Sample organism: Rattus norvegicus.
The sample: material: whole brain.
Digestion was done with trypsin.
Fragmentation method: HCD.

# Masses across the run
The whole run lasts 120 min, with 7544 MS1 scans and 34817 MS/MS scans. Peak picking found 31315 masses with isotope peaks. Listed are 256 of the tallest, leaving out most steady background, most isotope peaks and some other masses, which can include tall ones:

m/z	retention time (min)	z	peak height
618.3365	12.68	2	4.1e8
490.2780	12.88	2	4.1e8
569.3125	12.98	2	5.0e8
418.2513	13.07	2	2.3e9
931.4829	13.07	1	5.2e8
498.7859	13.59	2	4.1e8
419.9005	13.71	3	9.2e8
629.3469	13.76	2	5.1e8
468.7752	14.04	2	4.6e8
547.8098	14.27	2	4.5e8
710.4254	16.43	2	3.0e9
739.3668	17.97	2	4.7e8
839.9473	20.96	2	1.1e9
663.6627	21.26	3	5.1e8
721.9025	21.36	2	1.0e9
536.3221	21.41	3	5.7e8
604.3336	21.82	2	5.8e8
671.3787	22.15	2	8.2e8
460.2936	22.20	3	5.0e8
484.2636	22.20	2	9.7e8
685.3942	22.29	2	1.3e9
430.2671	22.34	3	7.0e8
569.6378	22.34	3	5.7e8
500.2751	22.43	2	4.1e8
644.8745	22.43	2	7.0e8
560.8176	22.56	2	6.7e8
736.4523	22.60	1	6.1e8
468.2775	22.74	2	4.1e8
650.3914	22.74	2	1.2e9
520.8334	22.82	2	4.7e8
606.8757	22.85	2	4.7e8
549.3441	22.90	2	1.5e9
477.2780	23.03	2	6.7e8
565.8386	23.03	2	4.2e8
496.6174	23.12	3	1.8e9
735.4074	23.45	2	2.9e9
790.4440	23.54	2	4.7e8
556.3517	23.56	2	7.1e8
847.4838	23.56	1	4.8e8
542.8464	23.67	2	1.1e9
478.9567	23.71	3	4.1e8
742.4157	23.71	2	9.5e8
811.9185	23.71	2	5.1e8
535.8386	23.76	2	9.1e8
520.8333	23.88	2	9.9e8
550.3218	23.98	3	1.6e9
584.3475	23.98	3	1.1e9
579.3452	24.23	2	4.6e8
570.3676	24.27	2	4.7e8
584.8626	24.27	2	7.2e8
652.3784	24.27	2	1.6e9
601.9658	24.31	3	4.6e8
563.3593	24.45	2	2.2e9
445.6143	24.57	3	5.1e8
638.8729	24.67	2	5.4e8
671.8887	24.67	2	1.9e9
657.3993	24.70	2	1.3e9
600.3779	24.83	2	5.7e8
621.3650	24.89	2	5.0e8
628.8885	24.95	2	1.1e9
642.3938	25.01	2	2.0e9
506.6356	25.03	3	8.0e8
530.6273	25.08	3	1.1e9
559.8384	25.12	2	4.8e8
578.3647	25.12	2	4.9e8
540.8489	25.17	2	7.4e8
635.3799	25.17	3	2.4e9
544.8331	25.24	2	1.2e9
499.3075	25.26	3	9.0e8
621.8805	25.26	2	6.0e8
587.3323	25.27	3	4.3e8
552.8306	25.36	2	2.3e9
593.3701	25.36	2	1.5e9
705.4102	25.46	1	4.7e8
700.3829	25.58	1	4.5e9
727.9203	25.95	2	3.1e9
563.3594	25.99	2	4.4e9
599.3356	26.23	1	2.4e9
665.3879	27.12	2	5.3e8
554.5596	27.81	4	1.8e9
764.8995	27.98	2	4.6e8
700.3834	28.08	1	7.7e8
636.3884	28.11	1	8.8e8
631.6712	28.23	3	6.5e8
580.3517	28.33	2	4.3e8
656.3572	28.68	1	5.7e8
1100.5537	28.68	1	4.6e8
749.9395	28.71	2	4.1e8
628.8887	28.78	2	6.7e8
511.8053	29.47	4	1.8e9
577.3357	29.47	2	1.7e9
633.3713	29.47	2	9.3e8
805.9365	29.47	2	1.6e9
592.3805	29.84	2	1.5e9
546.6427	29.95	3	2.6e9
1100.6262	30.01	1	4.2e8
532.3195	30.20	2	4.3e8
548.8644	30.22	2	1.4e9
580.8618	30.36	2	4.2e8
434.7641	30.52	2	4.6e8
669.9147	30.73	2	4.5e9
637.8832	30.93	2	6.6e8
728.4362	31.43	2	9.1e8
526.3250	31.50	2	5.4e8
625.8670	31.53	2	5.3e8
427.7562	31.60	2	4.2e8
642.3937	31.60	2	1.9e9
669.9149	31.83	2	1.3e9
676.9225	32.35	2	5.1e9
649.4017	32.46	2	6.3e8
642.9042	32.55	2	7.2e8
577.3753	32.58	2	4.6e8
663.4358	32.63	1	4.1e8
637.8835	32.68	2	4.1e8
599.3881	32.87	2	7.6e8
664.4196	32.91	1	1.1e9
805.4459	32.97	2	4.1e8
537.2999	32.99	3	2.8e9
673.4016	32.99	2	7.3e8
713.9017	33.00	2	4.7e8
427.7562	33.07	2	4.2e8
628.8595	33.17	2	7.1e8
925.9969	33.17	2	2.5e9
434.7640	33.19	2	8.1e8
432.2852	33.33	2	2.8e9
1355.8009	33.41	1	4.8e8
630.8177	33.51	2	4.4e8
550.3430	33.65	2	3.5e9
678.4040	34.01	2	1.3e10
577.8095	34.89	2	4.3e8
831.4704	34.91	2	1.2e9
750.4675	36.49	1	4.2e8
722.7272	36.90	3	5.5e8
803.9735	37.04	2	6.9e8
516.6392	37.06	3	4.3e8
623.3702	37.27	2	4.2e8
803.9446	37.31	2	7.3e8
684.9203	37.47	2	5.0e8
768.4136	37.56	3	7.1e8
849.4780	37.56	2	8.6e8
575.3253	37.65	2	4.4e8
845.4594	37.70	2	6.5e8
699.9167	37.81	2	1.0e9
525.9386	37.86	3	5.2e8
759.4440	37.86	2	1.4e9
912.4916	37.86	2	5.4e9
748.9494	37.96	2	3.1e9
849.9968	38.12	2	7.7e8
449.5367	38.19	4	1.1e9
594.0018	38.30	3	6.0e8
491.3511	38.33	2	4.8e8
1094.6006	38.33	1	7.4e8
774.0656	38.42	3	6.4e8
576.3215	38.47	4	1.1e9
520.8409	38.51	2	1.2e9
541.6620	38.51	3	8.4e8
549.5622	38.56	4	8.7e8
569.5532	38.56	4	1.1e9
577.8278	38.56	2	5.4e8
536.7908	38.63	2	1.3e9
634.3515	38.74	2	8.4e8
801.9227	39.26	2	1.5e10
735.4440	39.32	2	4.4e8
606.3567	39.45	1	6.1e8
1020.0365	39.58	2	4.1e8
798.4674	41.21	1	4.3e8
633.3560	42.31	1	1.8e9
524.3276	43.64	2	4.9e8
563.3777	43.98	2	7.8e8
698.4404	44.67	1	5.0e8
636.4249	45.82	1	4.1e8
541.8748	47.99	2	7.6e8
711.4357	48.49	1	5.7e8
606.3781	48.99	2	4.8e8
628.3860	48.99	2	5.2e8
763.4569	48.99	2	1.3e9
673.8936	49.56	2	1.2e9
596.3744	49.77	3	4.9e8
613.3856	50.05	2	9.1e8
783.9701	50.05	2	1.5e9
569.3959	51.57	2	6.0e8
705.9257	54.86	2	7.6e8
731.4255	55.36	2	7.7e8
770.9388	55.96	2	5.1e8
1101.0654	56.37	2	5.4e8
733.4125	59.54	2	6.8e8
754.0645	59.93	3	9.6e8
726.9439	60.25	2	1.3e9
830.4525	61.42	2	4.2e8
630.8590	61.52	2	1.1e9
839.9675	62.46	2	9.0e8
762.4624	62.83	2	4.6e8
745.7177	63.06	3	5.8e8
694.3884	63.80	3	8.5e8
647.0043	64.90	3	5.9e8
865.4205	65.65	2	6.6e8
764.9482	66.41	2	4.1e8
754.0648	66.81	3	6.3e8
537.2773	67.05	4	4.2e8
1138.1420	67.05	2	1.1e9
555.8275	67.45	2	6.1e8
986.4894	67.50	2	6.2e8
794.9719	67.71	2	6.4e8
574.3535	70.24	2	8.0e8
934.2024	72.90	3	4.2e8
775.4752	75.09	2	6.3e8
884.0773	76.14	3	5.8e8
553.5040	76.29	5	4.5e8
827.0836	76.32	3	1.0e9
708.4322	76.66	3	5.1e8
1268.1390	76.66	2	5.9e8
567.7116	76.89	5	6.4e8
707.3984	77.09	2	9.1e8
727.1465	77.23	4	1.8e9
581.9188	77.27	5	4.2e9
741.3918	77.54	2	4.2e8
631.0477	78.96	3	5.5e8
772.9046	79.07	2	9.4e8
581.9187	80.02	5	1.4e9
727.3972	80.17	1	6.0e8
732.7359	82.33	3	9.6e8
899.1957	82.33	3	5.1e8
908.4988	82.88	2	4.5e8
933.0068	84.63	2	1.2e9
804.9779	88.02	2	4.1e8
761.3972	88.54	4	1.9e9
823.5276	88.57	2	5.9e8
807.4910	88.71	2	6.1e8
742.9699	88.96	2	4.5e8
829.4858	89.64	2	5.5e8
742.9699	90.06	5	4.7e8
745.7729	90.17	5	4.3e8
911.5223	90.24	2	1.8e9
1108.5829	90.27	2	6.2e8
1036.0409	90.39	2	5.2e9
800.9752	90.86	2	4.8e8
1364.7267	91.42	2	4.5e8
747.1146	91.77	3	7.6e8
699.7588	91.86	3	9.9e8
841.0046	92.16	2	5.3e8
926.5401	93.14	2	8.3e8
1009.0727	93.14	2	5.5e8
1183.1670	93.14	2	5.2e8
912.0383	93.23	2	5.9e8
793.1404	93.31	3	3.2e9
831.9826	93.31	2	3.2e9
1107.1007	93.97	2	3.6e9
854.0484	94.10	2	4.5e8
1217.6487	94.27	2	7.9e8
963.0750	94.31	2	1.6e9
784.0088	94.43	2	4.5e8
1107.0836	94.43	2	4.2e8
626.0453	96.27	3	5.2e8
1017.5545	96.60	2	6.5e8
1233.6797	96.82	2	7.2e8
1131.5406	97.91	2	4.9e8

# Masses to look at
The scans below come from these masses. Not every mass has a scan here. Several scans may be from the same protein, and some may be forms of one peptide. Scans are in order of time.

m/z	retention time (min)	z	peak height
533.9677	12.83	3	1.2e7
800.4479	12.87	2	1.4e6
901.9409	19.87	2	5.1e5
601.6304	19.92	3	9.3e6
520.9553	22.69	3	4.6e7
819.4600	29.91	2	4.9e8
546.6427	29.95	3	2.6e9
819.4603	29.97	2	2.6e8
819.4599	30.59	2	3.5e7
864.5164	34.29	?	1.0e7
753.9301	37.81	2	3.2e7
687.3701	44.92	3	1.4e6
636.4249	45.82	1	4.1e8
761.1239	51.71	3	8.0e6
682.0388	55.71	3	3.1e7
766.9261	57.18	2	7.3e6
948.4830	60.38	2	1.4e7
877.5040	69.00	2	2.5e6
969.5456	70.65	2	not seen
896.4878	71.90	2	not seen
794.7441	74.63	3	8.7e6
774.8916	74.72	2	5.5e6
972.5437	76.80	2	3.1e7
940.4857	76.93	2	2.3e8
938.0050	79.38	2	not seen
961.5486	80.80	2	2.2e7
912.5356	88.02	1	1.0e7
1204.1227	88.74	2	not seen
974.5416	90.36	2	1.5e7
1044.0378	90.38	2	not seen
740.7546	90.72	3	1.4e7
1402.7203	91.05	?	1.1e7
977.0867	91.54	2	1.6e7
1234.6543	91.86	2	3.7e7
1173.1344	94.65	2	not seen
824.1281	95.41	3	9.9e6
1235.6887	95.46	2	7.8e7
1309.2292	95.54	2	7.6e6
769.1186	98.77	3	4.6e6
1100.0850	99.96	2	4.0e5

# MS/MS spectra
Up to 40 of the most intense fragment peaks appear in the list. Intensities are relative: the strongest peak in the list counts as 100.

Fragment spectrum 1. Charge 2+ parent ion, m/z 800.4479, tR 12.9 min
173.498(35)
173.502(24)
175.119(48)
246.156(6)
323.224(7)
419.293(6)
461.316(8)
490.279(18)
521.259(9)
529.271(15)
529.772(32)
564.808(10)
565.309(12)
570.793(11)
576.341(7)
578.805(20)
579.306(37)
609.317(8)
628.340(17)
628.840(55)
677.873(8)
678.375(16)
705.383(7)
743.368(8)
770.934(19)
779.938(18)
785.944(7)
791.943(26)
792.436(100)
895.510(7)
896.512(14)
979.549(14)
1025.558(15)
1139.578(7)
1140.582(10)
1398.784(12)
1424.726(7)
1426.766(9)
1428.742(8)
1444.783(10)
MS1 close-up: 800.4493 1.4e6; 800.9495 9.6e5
Peak labels:
175.12 → y1
246.16 → y2
895.51 → y9
1139.58 → y11
461.32 → b1
576.34 → b2
705.38 → b3
529.27 → b7++
578.81 → b8++
628.34 → b9++
677.87 → b10++
Sequence: (tmtpro)-RDEHSGAVVVAR
Posterior probability: 99%
Lower-ranked matches: nothing close
Source protein: MAGUK p55 subfamily member 3 (Mpp3, O88954)

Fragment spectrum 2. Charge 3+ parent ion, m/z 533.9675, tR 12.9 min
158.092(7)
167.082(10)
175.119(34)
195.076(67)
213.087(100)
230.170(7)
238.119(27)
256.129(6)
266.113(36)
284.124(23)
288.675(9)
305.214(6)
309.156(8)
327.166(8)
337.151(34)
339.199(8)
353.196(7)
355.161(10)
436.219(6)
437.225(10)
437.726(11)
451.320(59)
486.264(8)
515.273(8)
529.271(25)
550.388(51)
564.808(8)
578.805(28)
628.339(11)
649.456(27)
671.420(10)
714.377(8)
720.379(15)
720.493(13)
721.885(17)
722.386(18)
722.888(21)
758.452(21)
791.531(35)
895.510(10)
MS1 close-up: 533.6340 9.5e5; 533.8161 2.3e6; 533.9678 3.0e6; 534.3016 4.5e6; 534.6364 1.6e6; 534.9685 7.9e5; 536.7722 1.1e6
Same neutral mass as scan 1, in a different charge state and at about the same time. Recurring here: that scan's b7++, b8++, b9++, y1 and y9.
Peak labels:
175.12 → y1
671.42 → y7
758.45 → y8
895.51 → y9
288.68 → b2++
353.20 → b3++
529.27 → b7++
578.81 → b8++
628.34 → b9++
158.09 → y1-NH3
305.21 → intact tag
Sequence: (tmtpro)-RDEHSGAVVVAR
Posterior probability: 99%
Lower-ranked matches: nothing close
Source protein: MAGUK p55 subfamily member 3 (Mpp3, O88954)

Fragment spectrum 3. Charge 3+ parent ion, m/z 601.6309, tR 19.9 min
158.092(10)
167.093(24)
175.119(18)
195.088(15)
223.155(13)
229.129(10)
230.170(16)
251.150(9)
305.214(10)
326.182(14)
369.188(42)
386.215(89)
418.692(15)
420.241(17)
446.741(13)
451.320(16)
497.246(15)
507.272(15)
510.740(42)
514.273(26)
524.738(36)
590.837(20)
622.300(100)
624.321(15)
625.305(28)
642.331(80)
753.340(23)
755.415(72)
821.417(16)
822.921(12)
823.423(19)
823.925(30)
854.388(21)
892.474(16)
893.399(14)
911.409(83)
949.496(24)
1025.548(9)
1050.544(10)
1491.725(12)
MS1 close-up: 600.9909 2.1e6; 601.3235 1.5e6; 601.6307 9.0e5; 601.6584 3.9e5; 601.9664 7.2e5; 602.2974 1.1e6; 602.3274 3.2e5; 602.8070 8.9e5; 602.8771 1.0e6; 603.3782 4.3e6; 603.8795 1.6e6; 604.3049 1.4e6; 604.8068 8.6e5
Peak labels:
175.12 → y1
386.22 → y4
514.27 → y5
642.33 → y6
755.42 → y7
892.47 → y8
446.74 → y8++
949.50 → y9
1050.54 → y10
420.24 → b1
507.27 → b2
622.30 → b3
753.34 → b4
854.39 → b5
911.41 → b6
524.74 → b7++
158.09 → y1-NH3
369.19 → y4-NH3
497.25 → y5-NH3
625.31 → y6-NH3
893.40 → b6-H2O
167.09 → int GH-CO
195.09 → int GH
223.16 → int HI-CO
251.15 → int HI
305.21 → intact tag
Sequence: (tmtpro)-DSDMTGHIQQPGGR
Posterior probability: 99%
Lower-ranked matches: nothing close
Source protein: Solute carrier family 7 (Cationic amino acid transporter, y+ system), member 10, isoform CRA_a (Slc7a10, A6JAA4)

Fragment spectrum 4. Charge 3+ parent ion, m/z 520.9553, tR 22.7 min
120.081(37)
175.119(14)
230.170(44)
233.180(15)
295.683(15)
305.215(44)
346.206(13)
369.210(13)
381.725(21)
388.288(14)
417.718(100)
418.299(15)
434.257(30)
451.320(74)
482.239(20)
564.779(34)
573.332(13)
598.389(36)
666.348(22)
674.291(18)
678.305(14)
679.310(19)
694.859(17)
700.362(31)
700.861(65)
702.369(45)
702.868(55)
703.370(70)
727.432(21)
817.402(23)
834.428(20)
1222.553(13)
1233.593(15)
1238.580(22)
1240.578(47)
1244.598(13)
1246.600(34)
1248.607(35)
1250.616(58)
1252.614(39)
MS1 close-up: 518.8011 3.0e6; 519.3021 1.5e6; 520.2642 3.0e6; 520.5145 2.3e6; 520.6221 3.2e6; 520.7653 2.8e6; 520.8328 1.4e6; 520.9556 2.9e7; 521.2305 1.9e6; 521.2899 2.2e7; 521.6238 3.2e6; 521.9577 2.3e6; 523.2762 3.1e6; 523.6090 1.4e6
Peak labels:
451.32 → y1
598.39 → y2
727.43 → y3
434.26 → b1
295.68 → b2++
834.43 → b4
417.72 → b4++
482.24 → b5++
573.33 → b2-NH3
702.37 → b3-NH3
817.40 → b4-NH3
120.08 → Imm-F
305.22 → intact tag
Sequence: (tmtpro)-EREDEFK(tmtpro)
Posterior probability: 99%
Lower-ranked matches: nothing close
Source protein: Mitochondrial fission regulator (Q7TP73)

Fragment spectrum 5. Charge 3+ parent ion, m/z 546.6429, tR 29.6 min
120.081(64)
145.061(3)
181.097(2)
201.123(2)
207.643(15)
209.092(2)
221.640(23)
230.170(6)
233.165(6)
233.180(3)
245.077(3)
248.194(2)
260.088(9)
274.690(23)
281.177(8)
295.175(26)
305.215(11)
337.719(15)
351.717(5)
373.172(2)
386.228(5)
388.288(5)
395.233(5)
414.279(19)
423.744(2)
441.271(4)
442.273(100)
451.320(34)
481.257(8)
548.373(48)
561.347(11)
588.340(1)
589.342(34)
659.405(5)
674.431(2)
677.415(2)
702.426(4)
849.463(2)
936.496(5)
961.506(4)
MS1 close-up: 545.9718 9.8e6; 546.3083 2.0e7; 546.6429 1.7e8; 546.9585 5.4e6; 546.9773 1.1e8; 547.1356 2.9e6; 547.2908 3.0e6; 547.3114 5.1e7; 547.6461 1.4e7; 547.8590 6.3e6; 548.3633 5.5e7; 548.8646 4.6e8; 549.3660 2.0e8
Peak labels:
451.32 → y1
548.37 → y2
274.69 → y2++
677.42 → y3
849.46 → y5
936.50 → y6
442.27 → b1
221.64 → b1++
589.34 → b2
295.18 → b2++
702.43 → b3
351.72 → b3++
395.23 → b4++
423.74 → b5++
961.51 → b6
481.26 → b6++
659.41 → y3-H2O
386.23 → b4-H2O++
414.28 → a1
561.35 → a2
674.43 → a3
145.06 → int SG
201.12 → int IS
245.08 → int DE
260.09 → int SGD
373.17 → int ISGD
120.08 → Imm-F
305.22 → intact tag
Sequence: (tmtpro)-HFISGDEPK(tmtpro)
Posterior probability: 99%
Lower-ranked matches: nothing close
Source protein: 2',3'-cyclic-nucleotide 3'-phosphodiesterase (Cnp, P13233)

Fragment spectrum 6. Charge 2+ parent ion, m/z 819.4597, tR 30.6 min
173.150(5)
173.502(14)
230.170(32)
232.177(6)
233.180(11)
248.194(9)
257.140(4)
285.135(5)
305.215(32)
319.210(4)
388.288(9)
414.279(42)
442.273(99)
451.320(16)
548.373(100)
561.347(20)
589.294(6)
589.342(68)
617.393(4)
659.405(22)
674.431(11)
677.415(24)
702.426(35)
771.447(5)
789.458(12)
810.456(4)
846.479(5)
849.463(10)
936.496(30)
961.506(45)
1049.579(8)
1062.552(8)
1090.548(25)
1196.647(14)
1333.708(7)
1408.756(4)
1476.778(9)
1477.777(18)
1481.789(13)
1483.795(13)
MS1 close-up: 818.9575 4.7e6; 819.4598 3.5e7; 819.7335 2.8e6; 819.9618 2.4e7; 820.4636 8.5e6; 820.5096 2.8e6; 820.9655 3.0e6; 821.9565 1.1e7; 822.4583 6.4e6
Same neutral mass as scan 5, in a different charge state. The peaks in common include scan 5's b2, b3, b6, y1, y2, y3, y5 and y6.
Peak labels:
451.32 → y1
548.37 → y2
677.42 → y3
849.46 → y5
936.50 → y6
1049.58 → y7
1196.65 → y8
442.27 → b1
589.34 → b2
702.43 → b3
789.46 → b4
846.48 → b5
961.51 → b6
1090.55 → b7
659.41 → y3-H2O
771.45 → b4-H2O
414.28 → a1
561.35 → a2
674.43 → a3
1062.55 → a7
810.46 → p-H2O++
305.22 → intact tag
Sequence: (tmtpro)-HFISGDEPK(tmtpro)
Posterior probability: 99%
Lower-ranked matches: nothing close
Source protein: 2',3'-cyclic-nucleotide 3'-phosphodiesterase (Cnp, P13233)

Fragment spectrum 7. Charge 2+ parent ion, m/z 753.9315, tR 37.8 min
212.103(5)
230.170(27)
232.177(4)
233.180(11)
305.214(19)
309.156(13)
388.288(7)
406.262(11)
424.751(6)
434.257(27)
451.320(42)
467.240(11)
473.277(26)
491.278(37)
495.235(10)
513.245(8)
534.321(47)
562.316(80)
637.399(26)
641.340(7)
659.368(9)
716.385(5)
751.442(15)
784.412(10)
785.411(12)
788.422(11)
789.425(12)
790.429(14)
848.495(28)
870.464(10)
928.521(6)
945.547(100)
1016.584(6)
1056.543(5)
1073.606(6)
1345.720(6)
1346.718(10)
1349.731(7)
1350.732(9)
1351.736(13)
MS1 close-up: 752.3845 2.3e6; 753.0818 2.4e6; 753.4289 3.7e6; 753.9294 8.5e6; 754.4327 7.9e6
Peak labels:
451.32 → y1
637.40 → y2
751.44 → y3
848.50 → y4
424.75 → y4++
945.55 → y5
473.28 → y5++
1016.58 → y6
1073.61 → y7
434.26 → b1
491.28 → b2
562.32 → b3
659.37 → b4
870.46 → b6
1056.54 → b7
928.52 → y5-NH3
406.26 → a1
534.32 → a3
212.10 → int PN
309.16 → int PPN
495.24 → int PPNW
305.21 → intact tag
Sequence: (tmtpro)-EGAPPNWK(tmtpro)
Posterior probability: 99%
Lower-ranked matches: nothing close
Source protein: Actin-like protein 6B (Actl6b, P86173)

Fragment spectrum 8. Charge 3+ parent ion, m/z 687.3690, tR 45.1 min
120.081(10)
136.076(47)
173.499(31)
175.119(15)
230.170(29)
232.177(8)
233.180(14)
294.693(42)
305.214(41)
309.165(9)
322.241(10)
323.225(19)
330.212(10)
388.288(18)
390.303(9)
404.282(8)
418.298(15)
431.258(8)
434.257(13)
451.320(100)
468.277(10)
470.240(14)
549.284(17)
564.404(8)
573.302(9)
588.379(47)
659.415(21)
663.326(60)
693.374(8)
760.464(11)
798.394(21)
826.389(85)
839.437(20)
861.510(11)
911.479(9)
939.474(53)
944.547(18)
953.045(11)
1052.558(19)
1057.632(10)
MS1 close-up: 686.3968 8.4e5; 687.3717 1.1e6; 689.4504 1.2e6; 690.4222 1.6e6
Peak labels:
451.32 → y1
588.38 → y2
294.69 → y2++
659.42 → y3
330.21 → y3++
760.46 → y4
861.51 → y5
431.26 → y5++
434.26 → b1
549.28 → b2
663.33 → b3
826.39 → b4
939.47 → b5
1052.56 → b6
944.55 → y6-CH4SO
1057.63 → y7-CH4SO
798.39 → a4
911.48 → a5
136.08 → Imm-Y
305.21 → intact tag
Sequence: (tmtpro)-EDNYIIM(ox)TTAHK(tmtpro)
Posterior probability: 99%
Lower-ranked matches: nothing close
Source protein: Endoplasmic reticulum lectin (Erlec1, A6JQD3)

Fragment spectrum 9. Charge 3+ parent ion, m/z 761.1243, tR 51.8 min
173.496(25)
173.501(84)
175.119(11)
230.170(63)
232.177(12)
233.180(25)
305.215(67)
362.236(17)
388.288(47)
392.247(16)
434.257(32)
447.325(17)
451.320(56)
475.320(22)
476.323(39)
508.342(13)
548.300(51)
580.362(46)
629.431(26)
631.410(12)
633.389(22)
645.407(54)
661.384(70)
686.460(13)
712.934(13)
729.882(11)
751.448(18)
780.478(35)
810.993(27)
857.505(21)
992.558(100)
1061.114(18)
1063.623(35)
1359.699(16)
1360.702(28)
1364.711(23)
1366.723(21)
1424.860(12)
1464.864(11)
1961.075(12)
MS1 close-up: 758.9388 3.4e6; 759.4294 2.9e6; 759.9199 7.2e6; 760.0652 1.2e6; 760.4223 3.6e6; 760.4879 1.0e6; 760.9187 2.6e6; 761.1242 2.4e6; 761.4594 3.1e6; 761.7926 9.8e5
Peak labels:
451.32 → y1
580.36 → y2
780.48 → y4
992.56 → y6
1424.86 → y7
712.93 → y7++
810.99 → y9++
434.26 → b1
548.30 → b2
661.38 → b3
857.51 → b5
645.41 → b6++
751.45 → b8++
633.39 → a3
629.43 → int PVK(tmtpro)
305.22 → intact tag
Sequence: (tmtpro)-ENLPVK(tmtpro)PDTVEK(tmtpro)
Posterior probability: 99%
Lower-ranked matches: nothing close
Source protein: DENN domain containing 6A (Dennd6a, D4A544)

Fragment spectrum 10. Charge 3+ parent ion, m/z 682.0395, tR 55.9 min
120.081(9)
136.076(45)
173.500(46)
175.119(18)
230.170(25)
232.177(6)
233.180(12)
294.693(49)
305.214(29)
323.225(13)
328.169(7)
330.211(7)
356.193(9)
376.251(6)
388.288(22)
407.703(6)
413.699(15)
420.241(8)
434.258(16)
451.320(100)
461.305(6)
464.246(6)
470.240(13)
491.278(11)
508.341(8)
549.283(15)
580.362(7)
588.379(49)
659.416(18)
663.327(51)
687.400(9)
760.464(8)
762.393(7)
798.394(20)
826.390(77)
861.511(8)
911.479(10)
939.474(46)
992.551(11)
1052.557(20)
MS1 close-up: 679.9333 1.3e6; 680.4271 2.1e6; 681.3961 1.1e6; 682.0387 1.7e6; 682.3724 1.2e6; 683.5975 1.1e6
Compared with scan 8, the neutral mass is about 15.99 Da lighter. The peaks in common include scan 8's b6, y1, y2, y2++, y3, y3++, y4 and y5.
Peak labels:
451.32 → y1
588.38 → y2
294.69 → y2++
659.42 → y3
330.21 → y3++
760.46 → y4
861.51 → y5
992.55 → y6
434.26 → b1
549.28 → b2
663.33 → b3
826.39 → b4
939.47 → b5
1052.56 → b6
798.39 → a4
911.48 → a5
136.08 → Imm-Y
305.21 → intact tag
Sequence: (tmtpro)-EDNYIIMTTAHK(tmtpro)
Posterior probability: 99%
Lower-ranked matches: nothing close
Source protein: Endoplasmic reticulum lectin (Erlec1, A6JQD3)

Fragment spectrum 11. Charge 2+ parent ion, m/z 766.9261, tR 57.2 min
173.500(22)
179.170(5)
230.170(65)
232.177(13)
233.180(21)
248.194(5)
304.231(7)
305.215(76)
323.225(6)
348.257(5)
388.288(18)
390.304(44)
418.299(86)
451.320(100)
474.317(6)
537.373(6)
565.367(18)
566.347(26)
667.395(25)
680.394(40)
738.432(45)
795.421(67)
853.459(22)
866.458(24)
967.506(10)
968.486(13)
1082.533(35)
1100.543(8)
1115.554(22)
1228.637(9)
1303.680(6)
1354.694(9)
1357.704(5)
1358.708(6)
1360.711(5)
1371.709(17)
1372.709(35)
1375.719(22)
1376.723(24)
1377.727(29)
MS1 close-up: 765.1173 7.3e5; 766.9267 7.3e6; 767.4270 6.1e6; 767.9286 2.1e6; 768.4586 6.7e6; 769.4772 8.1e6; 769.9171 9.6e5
Peak labels:
451.32 → y1
566.35 → y2
667.40 → y3
738.43 → y4
853.46 → y5
968.49 → y6
1115.55 → y7
418.30 → b1
565.37 → b2
680.39 → b3
795.42 → b4
866.46 → b5
967.51 → b6
1082.53 → b7
390.30 → a1
537.37 → a2
305.22 → intact tag
Sequence: (tmtpro)-LFDDATDK(tmtpro)
Posterior probability: 99%
Lower-ranked matches: nothing close
Source protein: ARFGEF family member 3 (Arfgef3, A0A8I5ZMK5)

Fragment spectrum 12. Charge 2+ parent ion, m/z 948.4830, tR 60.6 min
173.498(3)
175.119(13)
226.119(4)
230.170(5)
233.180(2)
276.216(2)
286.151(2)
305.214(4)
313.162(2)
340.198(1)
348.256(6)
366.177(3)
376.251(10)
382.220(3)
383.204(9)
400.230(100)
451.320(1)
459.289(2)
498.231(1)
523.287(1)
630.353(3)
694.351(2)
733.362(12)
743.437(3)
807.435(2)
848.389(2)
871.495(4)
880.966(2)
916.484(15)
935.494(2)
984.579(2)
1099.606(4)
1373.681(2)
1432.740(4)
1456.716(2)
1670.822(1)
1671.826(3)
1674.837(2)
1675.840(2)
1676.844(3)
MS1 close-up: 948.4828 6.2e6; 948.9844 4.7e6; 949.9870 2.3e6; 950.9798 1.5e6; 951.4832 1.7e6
Peak labels:
175.12 → y1
400.23 → y3
733.36 → y6
848.39 → y7
1373.68 → y12
376.25 → b1
523.29 → b2
694.35 → b4
807.44 → b5
935.49 → b6
286.15 → y2-NH3
382.22 → y3-H2O
383.20 → y3-NH3
498.23 → y4-NH3
1456.72 → y13-CH4SO
459.29 → b2-CH4SO
630.35 → b4-CH4SO
743.44 → b5-CH4SO
871.50 → b6-CH4SO
984.58 → b7-CH4SO
1099.61 → b8-CH4SO
1432.74 → b11-CH4SO
348.26 → a1
916.48 → p-CH4SO++
226.12 → int PQ
305.21 → intact tag
Sequence: (tmtpro)-AM(ox)GNLQIDFADPQR
Posterior probability: 99%
Lower-ranked matches: nothing close
Source protein: Guanine nucleotide-binding protein G(i) subunit alpha-2 (Gnai2, P04897)

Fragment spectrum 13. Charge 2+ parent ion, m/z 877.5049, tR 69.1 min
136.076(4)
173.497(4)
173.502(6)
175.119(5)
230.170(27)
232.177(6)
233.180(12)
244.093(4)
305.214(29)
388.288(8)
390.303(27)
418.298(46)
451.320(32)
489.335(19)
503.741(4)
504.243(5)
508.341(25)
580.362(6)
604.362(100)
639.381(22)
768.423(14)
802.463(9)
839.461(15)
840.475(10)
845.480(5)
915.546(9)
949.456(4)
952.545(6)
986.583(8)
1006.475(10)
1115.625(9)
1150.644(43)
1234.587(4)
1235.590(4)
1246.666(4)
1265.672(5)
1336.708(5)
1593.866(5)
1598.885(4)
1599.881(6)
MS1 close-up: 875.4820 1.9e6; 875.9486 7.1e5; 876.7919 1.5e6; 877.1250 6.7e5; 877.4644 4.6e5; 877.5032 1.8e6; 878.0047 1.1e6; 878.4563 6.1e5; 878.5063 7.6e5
Peak labels:
451.32 → y1
508.34 → y2
639.38 → y3
768.42 → y4
839.46 → y5
952.55 → y6
1150.64 → y8
1265.67 → y9
1336.71 → y10
418.30 → b1
489.34 → b2
604.36 → b3
802.46 → b5
915.55 → b6
986.58 → b7
1115.63 → b8
1246.67 → b9
390.30 → a1
305.21 → intact tag
Sequence: (tmtpro)-IADPTLAEMGK(tmtpro)
Posterior probability: 99%
Lower-ranked matches: nothing close
Source protein: Pyridoxal-dependent decarboxylase domain-containing protein 1 (Pdxdc1, A0A1W2Q6L1)
Likely co-fragmented peptide: (tmtpro)-NETGGGEGVEVLVNEPYEK(tmtpro) (3+, m/z 876.79): y2 580.36, y4 840.48, b7 949.46, b8 1006.48, b10 1234.59

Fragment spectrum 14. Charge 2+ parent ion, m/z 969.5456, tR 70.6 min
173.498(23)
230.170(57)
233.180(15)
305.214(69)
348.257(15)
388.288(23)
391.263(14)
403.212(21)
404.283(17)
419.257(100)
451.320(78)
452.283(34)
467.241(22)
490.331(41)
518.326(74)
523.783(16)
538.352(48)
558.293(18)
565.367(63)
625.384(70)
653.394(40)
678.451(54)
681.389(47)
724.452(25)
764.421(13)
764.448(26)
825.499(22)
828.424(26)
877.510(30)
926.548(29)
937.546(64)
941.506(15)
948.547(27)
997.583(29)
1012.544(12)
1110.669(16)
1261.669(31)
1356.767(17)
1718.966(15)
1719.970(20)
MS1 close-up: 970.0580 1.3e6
Peak labels:
451.32 → y1
538.35 → y2
625.38 → y3
724.45 → y4
825.50 → y5
926.55 → y6
997.58 → y7
1110.67 → y8
419.26 → b1
518.33 → b2
681.39 → b3
828.42 → b4
941.51 → b5
1012.54 → b6
1356.77 → y10-CH4SO
764.42 → b4-CH4SO
877.51 → b5-CH4SO
948.55 → b6-CH4SO
391.26 → a1
490.33 → a2
653.39 → a3
937.55 → p-CH4SO++
305.21 → intact tag
Sequence: (tmtpro)-NVYM(ox)LATTVSSK(tmtpro)
Posterior probability: 99%
Lower-ranked matches: nothing close
Source protein: RCG40012, isoform CRA_a (Pgm2l1, A6I6M0)

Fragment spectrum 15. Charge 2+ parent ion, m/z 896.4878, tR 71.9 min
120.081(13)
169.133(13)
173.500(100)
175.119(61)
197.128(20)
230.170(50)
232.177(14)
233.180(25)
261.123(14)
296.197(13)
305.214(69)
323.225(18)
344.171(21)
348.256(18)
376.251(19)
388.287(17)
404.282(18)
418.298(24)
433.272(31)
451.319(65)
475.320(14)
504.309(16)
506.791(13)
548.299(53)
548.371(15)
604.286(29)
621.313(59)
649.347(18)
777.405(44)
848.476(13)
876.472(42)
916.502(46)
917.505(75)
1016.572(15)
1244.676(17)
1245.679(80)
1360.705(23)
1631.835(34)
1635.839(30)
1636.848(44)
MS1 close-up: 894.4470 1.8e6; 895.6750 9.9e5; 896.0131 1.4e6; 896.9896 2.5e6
Peak labels:
175.12 → y1
621.31 → y4
916.50 → y7
1244.68 → y10
433.27 → b1
548.30 → b2
649.35 → b3
777.41 → b4
876.47 → b5
344.17 → y2-NH3
604.29 → y4-NH3
848.48 → a5
296.20 → int VPV
305.21 → intact tag
Sequence: (tmtpro)-QDTQVPVVPYWR
Posterior probability: 99%
Lower-ranked matches: nothing close
Source protein: Nucleoporin 205 (Nup205, A0A8I5ZJ67)

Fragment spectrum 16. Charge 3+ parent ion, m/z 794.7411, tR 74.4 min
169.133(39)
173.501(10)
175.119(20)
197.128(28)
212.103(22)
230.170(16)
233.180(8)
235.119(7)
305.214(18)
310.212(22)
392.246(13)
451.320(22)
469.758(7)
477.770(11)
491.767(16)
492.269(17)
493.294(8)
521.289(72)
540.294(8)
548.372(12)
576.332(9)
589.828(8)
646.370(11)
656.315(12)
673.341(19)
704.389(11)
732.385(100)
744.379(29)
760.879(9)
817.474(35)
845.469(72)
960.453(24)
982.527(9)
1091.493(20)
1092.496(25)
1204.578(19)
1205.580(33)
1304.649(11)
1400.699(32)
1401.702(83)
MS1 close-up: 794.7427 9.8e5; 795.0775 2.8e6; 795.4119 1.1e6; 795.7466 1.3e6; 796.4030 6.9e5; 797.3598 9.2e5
Peak labels:
175.12 → y1
673.34 → y5
744.38 → y6
960.45 → y8
1091.49 → y9
1204.58 → y10
1400.70 → y12
392.25 → b1
521.29 → b2
732.39 → b4
845.47 → b5
982.53 → b6
491.77 → b6++
540.29 → b7++
589.83 → b8++
646.37 → b9++
656.32 → y5-NH3
493.29 → a2
704.39 → a4
817.47 → a5
169.13 → int PV-CO
197.13 → int PV
212.10 → int PN
235.12 → int HP
310.21 → int PVL
305.21 → intact tag
492.27 → b6++ isotope
1092.50 → y9 isotope
Sequence: (tmtpro)-SEPNLHPVLMSEAPWNTR
Posterior probability: 99%
Lower-ranked matches: nothing close
Source protein: Actin-like protein 6B (Actl6b, P86173)

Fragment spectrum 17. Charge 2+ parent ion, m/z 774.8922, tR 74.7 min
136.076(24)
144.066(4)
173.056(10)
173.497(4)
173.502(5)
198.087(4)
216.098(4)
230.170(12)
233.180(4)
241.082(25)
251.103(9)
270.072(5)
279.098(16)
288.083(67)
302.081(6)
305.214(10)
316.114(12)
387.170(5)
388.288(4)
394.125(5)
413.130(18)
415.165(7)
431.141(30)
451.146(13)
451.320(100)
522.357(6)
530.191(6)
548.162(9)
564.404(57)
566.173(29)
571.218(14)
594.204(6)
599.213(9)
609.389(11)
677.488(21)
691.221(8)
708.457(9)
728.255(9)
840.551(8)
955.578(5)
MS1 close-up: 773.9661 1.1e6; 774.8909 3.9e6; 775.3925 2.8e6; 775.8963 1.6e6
Peak labels:
451.32 → y1
564.40 → y2
677.49 → y3
840.55 → y4
955.58 → y5
144.07 → b1
316.11 → b3
431.14 → b4
594.20 → b5
241.08 → b2-H2O
413.13 → b4-H2O
691.22 → b6-H2O
173.06 → int DG
251.10 → int DY-CO
279.10 → int DY
288.08 → int DGD
394.13 → int DYD
451.15 → int DGDY
136.08 → Imm-Y
305.21 → intact tag
Sequence: (ac)-TDGDYDYLIK(tmtpro)
Posterior probability: 99%
Lower-ranked matches: nothing close
Source protein: Ras-related protein Rab-27B (Rab27b, Q99P74)

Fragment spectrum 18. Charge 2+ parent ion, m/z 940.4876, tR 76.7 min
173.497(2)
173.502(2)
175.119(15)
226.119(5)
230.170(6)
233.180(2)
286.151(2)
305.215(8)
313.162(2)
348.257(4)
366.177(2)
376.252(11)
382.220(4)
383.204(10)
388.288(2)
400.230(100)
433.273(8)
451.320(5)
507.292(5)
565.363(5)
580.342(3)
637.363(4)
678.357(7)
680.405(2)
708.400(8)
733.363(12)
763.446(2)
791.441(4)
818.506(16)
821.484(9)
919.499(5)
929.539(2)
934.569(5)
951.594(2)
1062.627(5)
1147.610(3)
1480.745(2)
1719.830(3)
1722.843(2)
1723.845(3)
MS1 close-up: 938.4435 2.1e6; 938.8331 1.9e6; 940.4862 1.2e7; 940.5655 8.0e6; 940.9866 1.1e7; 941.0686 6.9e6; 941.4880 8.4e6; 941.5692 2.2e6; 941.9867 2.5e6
Against scan 12, this peptide measures about 15.99 Da lighter. Shared peaks include scan 12's b1, y1, y3 and y6. Shifted by that mass: that scan's b2 to 507.29, b4 to 678.36, b5 to 791.44, b6 to 919.50.
Peak labels:
175.12 → y1
400.23 → y3
733.36 → y6
376.25 → b1
507.29 → b2
678.36 → b4
791.44 → b5
919.50 → b6
1147.61 → b8
1480.75 → b11
286.15 → y2-NH3
382.22 → y3-H2O
383.20 → y3-NH3
348.26 → a1
763.45 → a5
226.12 → int PQ
305.22 → intact tag
Sequence: (tmtpro)-AMGNLQIDFADPQR
Posterior probability: 99%
Lower-ranked matches: nothing close
Source protein: Guanine nucleotide-binding protein G(i) subunit alpha-2 (Gnai2, P04897)
Likely co-fragmented peptide: (tmtpro)-QFGALLQPGVNK(tmtpro) (2+, m/z 940.57): y1 451.32, y2 565.36, b2 580.34, b3 637.36, b4 708.40, y5 818.51, b5 821.48, b6 934.57, b7 1062.63

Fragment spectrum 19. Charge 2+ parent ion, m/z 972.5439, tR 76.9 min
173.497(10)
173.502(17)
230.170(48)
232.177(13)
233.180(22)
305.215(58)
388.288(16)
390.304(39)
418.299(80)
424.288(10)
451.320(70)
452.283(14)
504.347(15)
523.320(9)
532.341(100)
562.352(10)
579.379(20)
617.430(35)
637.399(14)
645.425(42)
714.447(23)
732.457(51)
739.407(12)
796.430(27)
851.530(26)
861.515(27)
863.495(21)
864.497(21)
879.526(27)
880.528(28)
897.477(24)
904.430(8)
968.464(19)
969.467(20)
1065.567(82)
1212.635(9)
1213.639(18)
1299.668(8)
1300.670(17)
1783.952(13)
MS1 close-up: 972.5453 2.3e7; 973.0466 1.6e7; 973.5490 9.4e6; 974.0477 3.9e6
Peak labels:
451.32 → y1
579.38 → y2
739.41 → y3
796.43 → y4
897.48 → y5
1065.57 → y7
1212.64 → y8
1299.67 → y9
418.30 → b1
532.34 → b2
645.43 → b3
732.46 → b4
879.53 → b5
562.35 → y2-NH3
714.45 → b4-H2O
861.52 → b5-H2O
390.30 → a1
504.35 → a2
617.43 → a3
851.53 → a5
305.22 → intact tag
880.53 → b5 isotope
Sequence: (tmtpro)-LNISFPATGC(cam)QK(tmtpro)
Posterior probability: 99%
Lower-ranked matches: nothing close
Source protein: Small ribosomal subunit protein eS6 (Rps6, P62755)

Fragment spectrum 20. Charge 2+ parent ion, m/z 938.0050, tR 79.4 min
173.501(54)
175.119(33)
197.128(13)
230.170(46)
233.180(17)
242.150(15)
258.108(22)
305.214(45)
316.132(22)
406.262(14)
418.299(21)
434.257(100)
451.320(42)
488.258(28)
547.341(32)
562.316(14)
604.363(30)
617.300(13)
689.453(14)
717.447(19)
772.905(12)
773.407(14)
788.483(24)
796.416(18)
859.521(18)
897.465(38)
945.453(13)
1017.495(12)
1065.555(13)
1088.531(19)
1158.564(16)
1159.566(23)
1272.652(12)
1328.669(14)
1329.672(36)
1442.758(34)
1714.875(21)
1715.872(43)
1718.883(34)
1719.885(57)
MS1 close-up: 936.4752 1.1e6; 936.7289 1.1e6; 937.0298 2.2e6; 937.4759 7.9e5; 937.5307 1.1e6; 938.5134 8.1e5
Peak labels:
175.12 → y1
488.26 → y4
617.30 → y5
945.45 → y8
1158.56 → y11
1328.67 → y13
434.26 → b1
547.34 → b2
604.36 → b3
717.45 → b4
788.48 → b5
859.52 → b6
406.26 → a1
689.45 → a4
242.15 → int GLA
305.21 → intact tag
1159.57 → y11 isotope
Sequence: (tmtpro)-ELGLAAAAAWEQQGR
Posterior probability: 99%
Lower-ranked matches: nothing close
Source protein: F-box and leucine-rich repeat protein 17 (Fbxl17, A0ABK0KYW3)

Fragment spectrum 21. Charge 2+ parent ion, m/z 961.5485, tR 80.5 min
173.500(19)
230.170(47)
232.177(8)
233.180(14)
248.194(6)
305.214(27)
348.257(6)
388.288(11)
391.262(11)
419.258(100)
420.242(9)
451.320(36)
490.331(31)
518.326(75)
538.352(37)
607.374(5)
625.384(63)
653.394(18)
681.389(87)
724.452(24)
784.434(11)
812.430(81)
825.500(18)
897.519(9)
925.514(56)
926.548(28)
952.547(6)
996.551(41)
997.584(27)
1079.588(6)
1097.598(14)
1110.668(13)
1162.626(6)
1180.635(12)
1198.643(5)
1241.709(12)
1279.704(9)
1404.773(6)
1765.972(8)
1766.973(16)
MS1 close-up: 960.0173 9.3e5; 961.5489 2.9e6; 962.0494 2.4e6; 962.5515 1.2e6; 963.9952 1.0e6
Compared with scan 14, this peptide measures about 15.99 Da lighter. Shared peaks include that scan's y1, y2, y3, y4, y5, y6, y7 and y8. Moved by the same mass: that scan's b4 to 812.43, b5 to 925.51, b6 to 996.55.
Peak labels:
451.32 → y1
538.35 → y2
625.38 → y3
724.45 → y4
825.50 → y5
926.55 → y6
997.58 → y7
1110.67 → y8
1241.71 → y9
1404.77 → y10
419.26 → b1
518.33 → b2
681.39 → b3
812.43 → b4
925.51 → b5
996.55 → b6
1097.60 → b7
1198.64 → b8
607.37 → y3-H2O
1079.59 → b7-H2O
1180.64 → b8-H2O
1279.70 → b9-H2O
391.26 → a1
490.33 → a2
653.39 → a3
784.43 → a4
897.52 → a5
952.55 → p-H2O++
305.21 → intact tag
Sequence: (tmtpro)-NVYMLATTVSSK(tmtpro)
Posterior probability: 99%
Lower-ranked matches: nothing close
Source protein: RCG40012, isoform CRA_a (Pgm2l1, A6I6M0)

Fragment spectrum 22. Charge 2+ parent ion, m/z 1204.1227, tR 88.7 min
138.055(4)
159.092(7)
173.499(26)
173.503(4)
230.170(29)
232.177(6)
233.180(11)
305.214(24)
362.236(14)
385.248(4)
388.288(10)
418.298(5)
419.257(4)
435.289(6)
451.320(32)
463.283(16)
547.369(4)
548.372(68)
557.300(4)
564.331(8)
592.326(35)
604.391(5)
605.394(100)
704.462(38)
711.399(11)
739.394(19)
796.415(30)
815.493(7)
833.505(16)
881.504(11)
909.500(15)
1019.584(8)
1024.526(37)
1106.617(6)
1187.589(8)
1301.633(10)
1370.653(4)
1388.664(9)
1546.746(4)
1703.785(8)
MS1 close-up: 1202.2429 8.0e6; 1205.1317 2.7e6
Peak labels:
451.32 → y1
548.37 → y2
605.39 → y3
704.46 → y4
833.51 → y5
1019.58 → y6
1106.62 → y7
362.24 → b1
463.28 → b2
592.33 → b3
739.39 → b4
796.42 → b5
909.50 → b6
1024.53 → b7
1187.59 → b8
1301.63 → b9
1388.66 → b10
1703.79 → b12
815.49 → y5-H2O
1370.65 → b10-H2O
435.29 → a2
564.33 → a3
711.40 → a4
881.50 → a6
159.09 → Imm-W
305.21 → intact tag
Sequence: (tmtpro)-GTEFGIDYNSWEVGPK(tmtpro)
Posterior probability: 99%
Lower-ranked matches: nothing close
Source protein: Protein AAR2 homolog (Aar2, A0A0G2K0P7)

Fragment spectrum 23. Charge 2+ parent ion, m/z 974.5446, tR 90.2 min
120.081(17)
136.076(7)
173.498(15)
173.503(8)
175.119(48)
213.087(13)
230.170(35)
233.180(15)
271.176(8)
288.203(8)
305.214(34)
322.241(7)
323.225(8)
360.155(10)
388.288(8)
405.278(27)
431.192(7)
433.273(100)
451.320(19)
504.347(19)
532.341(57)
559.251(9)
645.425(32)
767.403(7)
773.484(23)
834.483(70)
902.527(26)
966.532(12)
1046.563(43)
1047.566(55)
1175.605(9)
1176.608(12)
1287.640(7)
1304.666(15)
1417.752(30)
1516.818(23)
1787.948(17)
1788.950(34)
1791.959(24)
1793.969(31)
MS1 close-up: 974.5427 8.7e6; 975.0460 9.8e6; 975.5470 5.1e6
Peak labels:
175.12 → y1
288.20 → y2
834.48 → y7
1046.56 → y9
1175.61 → y10
433.27 → b1
532.34 → b2
645.43 → b3
773.48 → b4
902.53 → b5
271.18 → y2-NH3
405.28 → a1
504.35 → a2
213.09 → int PD
360.16 → int PDF
431.19 → int PDFA
559.25 → int PDFAQ
120.08 → Imm-F
305.21 → intact tag
1047.57 → y9 isotope
1176.61 → y10 isotope
Sequence: (tmtpro)-QVLQEPDFAQSLLR
Posterior probability: 99%
Lower-ranked matches: nothing close
Source protein: Frizzled-3 (Fzd3, A6K6J1)

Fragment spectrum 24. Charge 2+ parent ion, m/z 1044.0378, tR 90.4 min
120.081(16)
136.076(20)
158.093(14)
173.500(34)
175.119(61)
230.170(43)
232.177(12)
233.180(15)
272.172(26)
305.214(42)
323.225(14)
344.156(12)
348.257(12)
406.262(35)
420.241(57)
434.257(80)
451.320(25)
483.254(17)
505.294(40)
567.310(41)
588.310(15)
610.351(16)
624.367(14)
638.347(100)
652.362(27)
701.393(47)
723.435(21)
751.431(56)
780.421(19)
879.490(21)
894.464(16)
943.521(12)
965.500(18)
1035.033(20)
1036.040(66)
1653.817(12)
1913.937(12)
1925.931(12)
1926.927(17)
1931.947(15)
Peak labels:
175.12 → y1
588.31 → y6
701.39 → y7
943.52 → y9
406.26 → b1
158.09 → y1-NH3
344.16 → y3-NH3
1035.03 → p-H2O++
120.08 → Imm-F
136.08 → Imm-Y
305.21 → intact tag
Sequence: (tmtpro)-TDFQNAYIELGGLGER
Posterior probability: 90%
Lower-ranked matches: nothing close
Source protein: Sodium/potassium-transporting ATPase subunit alpha-4 (Atp1a4, Q64541)

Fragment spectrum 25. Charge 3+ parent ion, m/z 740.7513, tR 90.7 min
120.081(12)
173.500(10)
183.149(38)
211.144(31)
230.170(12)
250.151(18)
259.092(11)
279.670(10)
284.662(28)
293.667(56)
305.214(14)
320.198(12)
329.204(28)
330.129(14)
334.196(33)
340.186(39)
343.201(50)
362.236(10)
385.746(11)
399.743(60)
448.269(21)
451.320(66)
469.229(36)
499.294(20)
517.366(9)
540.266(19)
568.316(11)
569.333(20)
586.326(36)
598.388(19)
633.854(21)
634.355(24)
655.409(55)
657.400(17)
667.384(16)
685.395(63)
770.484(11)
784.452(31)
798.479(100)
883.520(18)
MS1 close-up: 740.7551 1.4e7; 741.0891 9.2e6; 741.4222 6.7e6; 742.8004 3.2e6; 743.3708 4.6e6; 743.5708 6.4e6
Peak labels:
451.32 → y1
598.39 → y2
655.41 → y3
784.45 → y4
883.52 → y5
362.24 → b1
499.29 → b2
250.15 → b2++
586.33 → b3
293.67 → b3++
685.40 → b4
343.20 → b4++
798.48 → b5
399.74 → b5++
448.27 → b6++
569.33 → b8++
633.85 → b9++
568.32 → b3-H2O
284.66 → b3-H2O++
667.38 → b4-H2O
334.20 → b4-H2O++
657.40 → a4
770.48 → a5
183.15 → int LP-CO
211.14 → int LP
259.09 → int EE
330.13 → int EEA
340.19 → int PLE
469.23 → int PLEE
540.27 → int PLEEA
120.08 → Imm-F
305.21 → intact tag
634.36 → b9++ isotope
Sequence: (tmtpro)-GHSVLPLEEAVEGFK(tmtpro)
Posterior probability: 90%
Lower-ranked matches: nothing close
Source protein: RING-type E3 ubiquitin transferase (Trim27, A0A0G2K8V4)

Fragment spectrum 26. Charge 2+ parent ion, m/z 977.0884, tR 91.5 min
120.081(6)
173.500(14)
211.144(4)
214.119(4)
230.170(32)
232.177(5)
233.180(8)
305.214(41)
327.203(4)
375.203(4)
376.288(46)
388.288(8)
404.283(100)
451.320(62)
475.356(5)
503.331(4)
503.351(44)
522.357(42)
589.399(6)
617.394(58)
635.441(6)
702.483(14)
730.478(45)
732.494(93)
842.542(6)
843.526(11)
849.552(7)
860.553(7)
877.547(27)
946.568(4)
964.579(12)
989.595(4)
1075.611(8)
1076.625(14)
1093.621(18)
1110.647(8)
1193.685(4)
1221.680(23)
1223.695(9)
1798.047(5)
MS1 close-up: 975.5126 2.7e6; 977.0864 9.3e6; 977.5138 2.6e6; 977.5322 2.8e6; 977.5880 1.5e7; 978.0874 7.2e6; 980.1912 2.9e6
Peak labels:
451.32 → y1
522.36 → y2
635.44 → y3
732.49 → y4
860.55 → y5
989.60 → y6
1076.63 → y7
1223.70 → y8
404.28 → b1
503.35 → b2
617.39 → b3
730.48 → b4
877.55 → b5
964.58 → b6
1093.62 → b7
1221.68 → b8
843.53 → y5-NH3
946.57 → b6-H2O
1075.61 → b7-H2O
376.29 → a1
475.36 → a2
589.40 → a3
702.48 → a4
849.55 → a5
1193.69 → a8
211.14 → int PL
214.12 → int VN
327.20 → int VNL
375.20 → int NLF
120.08 → Imm-F
305.21 → intact tag
Sequence: (tmtpro)-VVNLFSEQPLAK(tmtpro)
Posterior probability: 99%
Lower-ranked matches: nothing close
Source protein: Small ribosomal subunit protein mS33 (Mrps33, Q0ZFS4)

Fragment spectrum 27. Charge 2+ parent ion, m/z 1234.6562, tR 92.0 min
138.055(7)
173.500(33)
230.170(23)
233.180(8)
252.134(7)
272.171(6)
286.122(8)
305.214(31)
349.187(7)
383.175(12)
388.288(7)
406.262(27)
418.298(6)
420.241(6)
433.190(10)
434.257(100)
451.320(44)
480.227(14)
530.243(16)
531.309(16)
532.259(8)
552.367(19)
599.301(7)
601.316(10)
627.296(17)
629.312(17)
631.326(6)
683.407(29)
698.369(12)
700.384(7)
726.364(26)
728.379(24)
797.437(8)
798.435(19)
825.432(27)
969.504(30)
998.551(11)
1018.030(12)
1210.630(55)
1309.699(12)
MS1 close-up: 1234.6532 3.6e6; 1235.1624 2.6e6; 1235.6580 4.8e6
Peak labels:
451.32 → y1
552.37 → y2
683.41 → y3
798.44 → y4
998.55 → y6
1210.63 → y8
1309.70 → y9
969.50 → y15++
1018.03 → y16++
434.26 → b1
531.31 → b2
406.26 → a1
252.13 → int PPG
286.12 → int PGM
349.19 → int PPPG
383.18 → int PPGM
433.19 → int PGMF
480.23 → int PPPGM
530.24 → int PPGMF
532.26 → int PGMFV
627.30 → int PPPGMF
629.31 → int PPGMFV
631.33 → int PGMFVV
305.21 → intact tag
Sequence: (tmtpro)-EPPPGMFVVPDTVDMTK(tmtpro)
Posterior probability: 99%
Lower-ranked matches: nothing close
Source protein: Ubiquitin-conjugating enzyme E2 Z (Ube2z, Q3B7D1)

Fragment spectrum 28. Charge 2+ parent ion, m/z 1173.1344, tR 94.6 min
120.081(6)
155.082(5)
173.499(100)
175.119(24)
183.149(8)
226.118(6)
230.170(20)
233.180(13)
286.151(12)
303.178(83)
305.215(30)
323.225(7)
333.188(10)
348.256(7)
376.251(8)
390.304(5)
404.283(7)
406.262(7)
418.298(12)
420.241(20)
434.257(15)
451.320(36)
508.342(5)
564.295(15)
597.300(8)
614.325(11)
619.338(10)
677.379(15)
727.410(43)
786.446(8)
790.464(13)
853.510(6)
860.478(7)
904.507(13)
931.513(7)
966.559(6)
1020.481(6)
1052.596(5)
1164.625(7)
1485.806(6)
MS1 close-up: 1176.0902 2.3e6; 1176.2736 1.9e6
Peak labels:
175.12 → y1
303.18 → y2
614.33 → y5
727.41 → y6
420.24 → b1
564.30 → b3
677.38 → b4
790.46 → b5
904.51 → b6
286.15 → y2-NH3
597.30 → y5-NH3
1164.63 → p-NH3++
305.22 → intact tag
Sequence: (tmtpro)-DGSILNVAAASISDLPVDQR
Posterior probability: 90%
Lower-ranked matches: nothing close
Source protein: Polyunsaturated fatty acid lipoxygenase ALOX15 (Alox15, Q02759)

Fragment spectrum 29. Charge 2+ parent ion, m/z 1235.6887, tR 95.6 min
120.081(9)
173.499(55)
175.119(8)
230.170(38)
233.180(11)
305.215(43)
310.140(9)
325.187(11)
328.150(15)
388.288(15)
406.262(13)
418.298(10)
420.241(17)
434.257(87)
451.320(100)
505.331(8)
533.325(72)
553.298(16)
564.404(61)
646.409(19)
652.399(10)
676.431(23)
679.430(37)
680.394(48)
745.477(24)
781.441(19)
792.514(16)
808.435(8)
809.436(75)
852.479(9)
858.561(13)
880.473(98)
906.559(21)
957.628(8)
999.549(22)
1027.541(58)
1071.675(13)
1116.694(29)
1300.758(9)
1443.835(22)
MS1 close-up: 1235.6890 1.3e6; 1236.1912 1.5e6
Peak labels:
451.32 → y1
564.40 → y2
679.43 → y3
792.51 → y4
906.56 → y5
1116.69 → y7
1443.84 → y10
434.26 → b1
533.33 → b2
680.39 → b3
809.44 → b4
880.47 → b5
1027.54 → b6
406.26 → a1
505.33 → a2
652.40 → a3
781.44 → a4
852.48 → a5
999.55 → a6
310.14 → int PET-H2O
325.19 → int PIN
328.15 → int PET
553.30 → int PINID
120.08 → Imm-F
305.22 → intact tag
Sequence: (tmtpro)-EVFEAFPETPINIDIK(tmtpro)
Posterior probability: 99%
Lower-ranked matches: nothing close
Source protein: Lysophospholipase D GDPD1 (Gdpd1, Q0VGK4)

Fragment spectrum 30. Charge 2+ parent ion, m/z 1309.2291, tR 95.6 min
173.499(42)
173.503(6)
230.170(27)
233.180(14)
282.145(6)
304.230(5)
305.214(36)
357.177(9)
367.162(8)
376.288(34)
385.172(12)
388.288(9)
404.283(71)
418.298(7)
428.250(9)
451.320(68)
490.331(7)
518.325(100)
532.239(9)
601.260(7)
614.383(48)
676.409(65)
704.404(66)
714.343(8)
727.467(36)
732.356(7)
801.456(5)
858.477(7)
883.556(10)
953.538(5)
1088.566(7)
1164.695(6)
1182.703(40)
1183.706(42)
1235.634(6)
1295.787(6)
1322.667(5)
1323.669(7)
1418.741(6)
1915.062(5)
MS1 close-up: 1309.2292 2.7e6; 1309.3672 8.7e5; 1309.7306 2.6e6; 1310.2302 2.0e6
Peak labels:
451.32 → y1
614.38 → y2
727.47 → y3
883.56 → y5
1182.70 → y8
1295.79 → y9
404.28 → b1
518.33 → b2
704.40 → b3
801.46 → b4
858.48 → b5
1088.57 → b7
1235.63 → b8
1322.67 → b9
1164.70 → y8-H2O
376.29 → a1
490.33 → a2
676.41 → a3
357.18 → int PTTG
385.17 → int PGTE
532.24 → int PGTEF
305.21 → intact tag
1183.71 → y8 isotope
1323.67 → b9 isotope
Sequence: (tmtpro)-VNWPGTEFSLPTTGVLYK(tmtpro)
Posterior probability: 99%
Lower-ranked matches: nothing close
Source protein: Endoplasmic reticulum lectin (Erlec1, A6JQD3)

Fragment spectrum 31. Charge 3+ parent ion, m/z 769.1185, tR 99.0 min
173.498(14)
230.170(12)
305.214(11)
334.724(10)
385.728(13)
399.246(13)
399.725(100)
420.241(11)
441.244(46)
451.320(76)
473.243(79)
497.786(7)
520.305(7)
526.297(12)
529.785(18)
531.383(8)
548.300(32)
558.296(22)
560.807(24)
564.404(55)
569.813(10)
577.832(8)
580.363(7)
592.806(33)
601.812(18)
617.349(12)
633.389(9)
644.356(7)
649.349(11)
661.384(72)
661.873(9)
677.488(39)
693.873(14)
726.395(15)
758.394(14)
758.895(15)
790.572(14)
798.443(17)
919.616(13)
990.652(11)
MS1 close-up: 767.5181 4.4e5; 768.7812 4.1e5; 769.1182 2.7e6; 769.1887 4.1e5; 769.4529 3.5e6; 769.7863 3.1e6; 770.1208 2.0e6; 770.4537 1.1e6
Peak labels:
451.32 → y1
564.40 → y2
677.49 → y3
790.57 → y4
919.62 → y5
990.65 → y6
420.24 → b1
548.30 → b3
661.38 → b4
798.44 → b5
399.73 → b5++
473.24 → b6++
529.79 → b7++
558.30 → b8++
601.81 → b9++
693.87 → b11++
758.39 → b12++
592.81 → b9-H2O++
649.35 → b10-H2O++
520.31 → a3
633.39 → a4
305.21 → intact tag
758.90 → b12++ isotope
Sequence: (tmtpro)-DGALHM(ox)IGSLAEILLK(tmtpro)
Posterior probability: 99%
Lower-ranked matches: nothing close
Source protein: Importin 7 (Predicted), isoform CRA_c (Ipo7, A6I801)

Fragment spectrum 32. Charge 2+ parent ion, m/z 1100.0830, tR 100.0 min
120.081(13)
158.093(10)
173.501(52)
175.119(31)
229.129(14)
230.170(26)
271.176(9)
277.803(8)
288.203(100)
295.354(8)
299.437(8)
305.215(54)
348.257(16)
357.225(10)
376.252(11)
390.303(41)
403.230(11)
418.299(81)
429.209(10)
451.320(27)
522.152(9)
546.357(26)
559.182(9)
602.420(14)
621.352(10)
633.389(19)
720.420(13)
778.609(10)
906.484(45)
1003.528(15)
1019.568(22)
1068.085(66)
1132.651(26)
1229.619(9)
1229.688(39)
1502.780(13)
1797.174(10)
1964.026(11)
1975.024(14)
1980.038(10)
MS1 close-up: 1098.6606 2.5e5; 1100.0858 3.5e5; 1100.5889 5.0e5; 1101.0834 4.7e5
Peak labels:
175.12 → y1
288.20 → y2
403.23 → y3
418.30 → b1
546.36 → b2
633.39 → b3
720.42 → b4
906.48 → b6
1019.57 → b7
1132.65 → b8
158.09 → y1-NH3
271.18 → y2-NH3
1229.69 → y10-CH4SO
1502.78 → y13-CH4SO
390.30 → a1
1068.09 → p-CH4SO++
120.08 → Imm-F
305.22 → intact tag
Sequence: (tmtpro)-IQSSADLIIQEFM(ox)DLR
Posterior probability: 99%
Lower-ranked matches: nothing close
Source protein: Dystonin (Dst, A0ABK0LDQ5)

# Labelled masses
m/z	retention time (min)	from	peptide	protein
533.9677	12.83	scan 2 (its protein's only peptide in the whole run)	(tmtpro)-RDEHSGAVVVAR	Mpp3 (rests on one peptide)
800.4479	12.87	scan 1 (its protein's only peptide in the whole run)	(tmtpro)-RDEHSGAVVVAR	Mpp3 (rests on one peptide)
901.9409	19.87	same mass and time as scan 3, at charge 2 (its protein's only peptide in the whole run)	(tmtpro)-DSDMTGHIQQPGGR	Slc7a10 (rests on one peptide)
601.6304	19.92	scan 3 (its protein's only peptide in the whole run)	(tmtpro)-DSDMTGHIQQPGGR	Slc7a10 (rests on one peptide)
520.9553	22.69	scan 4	(tmtpro)-EREDEFK(tmtpro)	Mitochondrial fission regulator (Q7TP73)
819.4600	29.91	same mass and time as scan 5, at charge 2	(tmtpro)-HFISGDEPK(tmtpro)	Cnp
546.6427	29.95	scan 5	(tmtpro)-HFISGDEPK(tmtpro)	Cnp
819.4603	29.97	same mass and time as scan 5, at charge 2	(tmtpro)-HFISGDEPK(tmtpro)	Cnp
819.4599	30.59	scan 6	(tmtpro)-HFISGDEPK(tmtpro)	Cnp
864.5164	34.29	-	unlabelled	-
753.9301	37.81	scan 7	(tmtpro)-EGAPPNWK(tmtpro)	Actl6b
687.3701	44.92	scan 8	(tmtpro)-EDNYIIM(ox)TTAHK(tmtpro)	Erlec1
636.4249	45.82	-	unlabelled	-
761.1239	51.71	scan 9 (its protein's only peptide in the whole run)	(tmtpro)-ENLPVK(tmtpro)PDTVEK(tmtpro)	Dennd6a (rests on one peptide)
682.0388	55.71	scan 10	(tmtpro)-EDNYIIMTTAHK(tmtpro)	Erlec1
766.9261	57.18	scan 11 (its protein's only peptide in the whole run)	(tmtpro)-LFDDATDK(tmtpro)	Arfgef3 (rests on one peptide)
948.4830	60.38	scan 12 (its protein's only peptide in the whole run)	(tmtpro)-AM(ox)GNLQIDFADPQR	Gnai2 (rests on one peptide)
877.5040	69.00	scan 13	(tmtpro)-IADPTLAEMGK(tmtpro)	Pdxdc1
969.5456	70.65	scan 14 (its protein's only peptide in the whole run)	(tmtpro)-NVYM(ox)LATTVSSK(tmtpro)	Pgm2l1 (rests on one peptide)
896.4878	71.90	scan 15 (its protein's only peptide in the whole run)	(tmtpro)-QDTQVPVVPYWR	Nup205 (rests on one peptide)
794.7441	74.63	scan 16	(tmtpro)-SEPNLHPVLMSEAPWNTR	Actl6b
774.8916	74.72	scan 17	(ac)-TDGDYDYLIK(tmtpro)	Rab27b
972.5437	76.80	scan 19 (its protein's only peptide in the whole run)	(tmtpro)-LNISFPATGC(cam)QK(tmtpro)	Rps6 (rests on one peptide)
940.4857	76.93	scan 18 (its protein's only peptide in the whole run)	(tmtpro)-AMGNLQIDFADPQR	Gnai2 (rests on one peptide)
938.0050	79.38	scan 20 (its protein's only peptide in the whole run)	(tmtpro)-ELGLAAAAAWEQQGR	Fbxl17 (rests on one peptide)
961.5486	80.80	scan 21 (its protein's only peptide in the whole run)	(tmtpro)-NVYMLATTVSSK(tmtpro)	Pgm2l1 (rests on one peptide)
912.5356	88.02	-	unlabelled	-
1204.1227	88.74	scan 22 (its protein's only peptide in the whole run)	(tmtpro)-GTEFGIDYNSWEVGPK(tmtpro)	Aar2 (rests on one peptide)
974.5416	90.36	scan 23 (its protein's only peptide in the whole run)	(tmtpro)-QVLQEPDFAQSLLR	Fzd3 (rests on one peptide)
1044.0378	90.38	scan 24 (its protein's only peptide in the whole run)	(tmtpro)-TDFQNAYIELGGLGER	Atp1a4 (rests on one peptide)
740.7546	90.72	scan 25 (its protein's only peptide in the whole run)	(tmtpro)-GHSVLPLEEAVEGFK(tmtpro)	Trim27 (rests on one peptide)
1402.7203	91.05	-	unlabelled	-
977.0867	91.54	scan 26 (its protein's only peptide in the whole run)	(tmtpro)-VVNLFSEQPLAK(tmtpro)	Mrps33 (rests on one peptide)
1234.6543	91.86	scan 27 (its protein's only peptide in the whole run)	(tmtpro)-EPPPGMFVVPDTVDMTK(tmtpro)	Ube2z (rests on one peptide)
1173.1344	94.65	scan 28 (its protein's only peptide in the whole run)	(tmtpro)-DGSILNVAAASISDLPVDQR	Alox15 (rests on one peptide)
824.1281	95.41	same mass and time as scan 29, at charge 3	(tmtpro)-EVFEAFPETPINIDIK(tmtpro)	Gdpd1
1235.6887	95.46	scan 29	(tmtpro)-EVFEAFPETPINIDIK(tmtpro)	Gdpd1
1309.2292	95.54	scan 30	(tmtpro)-VNWPGTEFSLPTTGVLYK(tmtpro)	Erlec1
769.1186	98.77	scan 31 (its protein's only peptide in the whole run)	(tmtpro)-DGALHM(ox)IGSLAEILLK(tmtpro)	Ipo7 (rests on one peptide)
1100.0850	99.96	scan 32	(tmtpro)-IQSSADLIIQEFM(ox)DLR	Dst

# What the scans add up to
- Scans 7 and 16: 2 peptides of Actin-like protein 6B (Actl6b, P86173). These scans cover residues 110-127 and 228-235 of its 426 residues.
- Scans 8, 10 and 30: 2 peptides of Endoplasmic reticulum lectin (Erlec1, A6JQD3). These scans cover residues 45-74 of its 482 residues.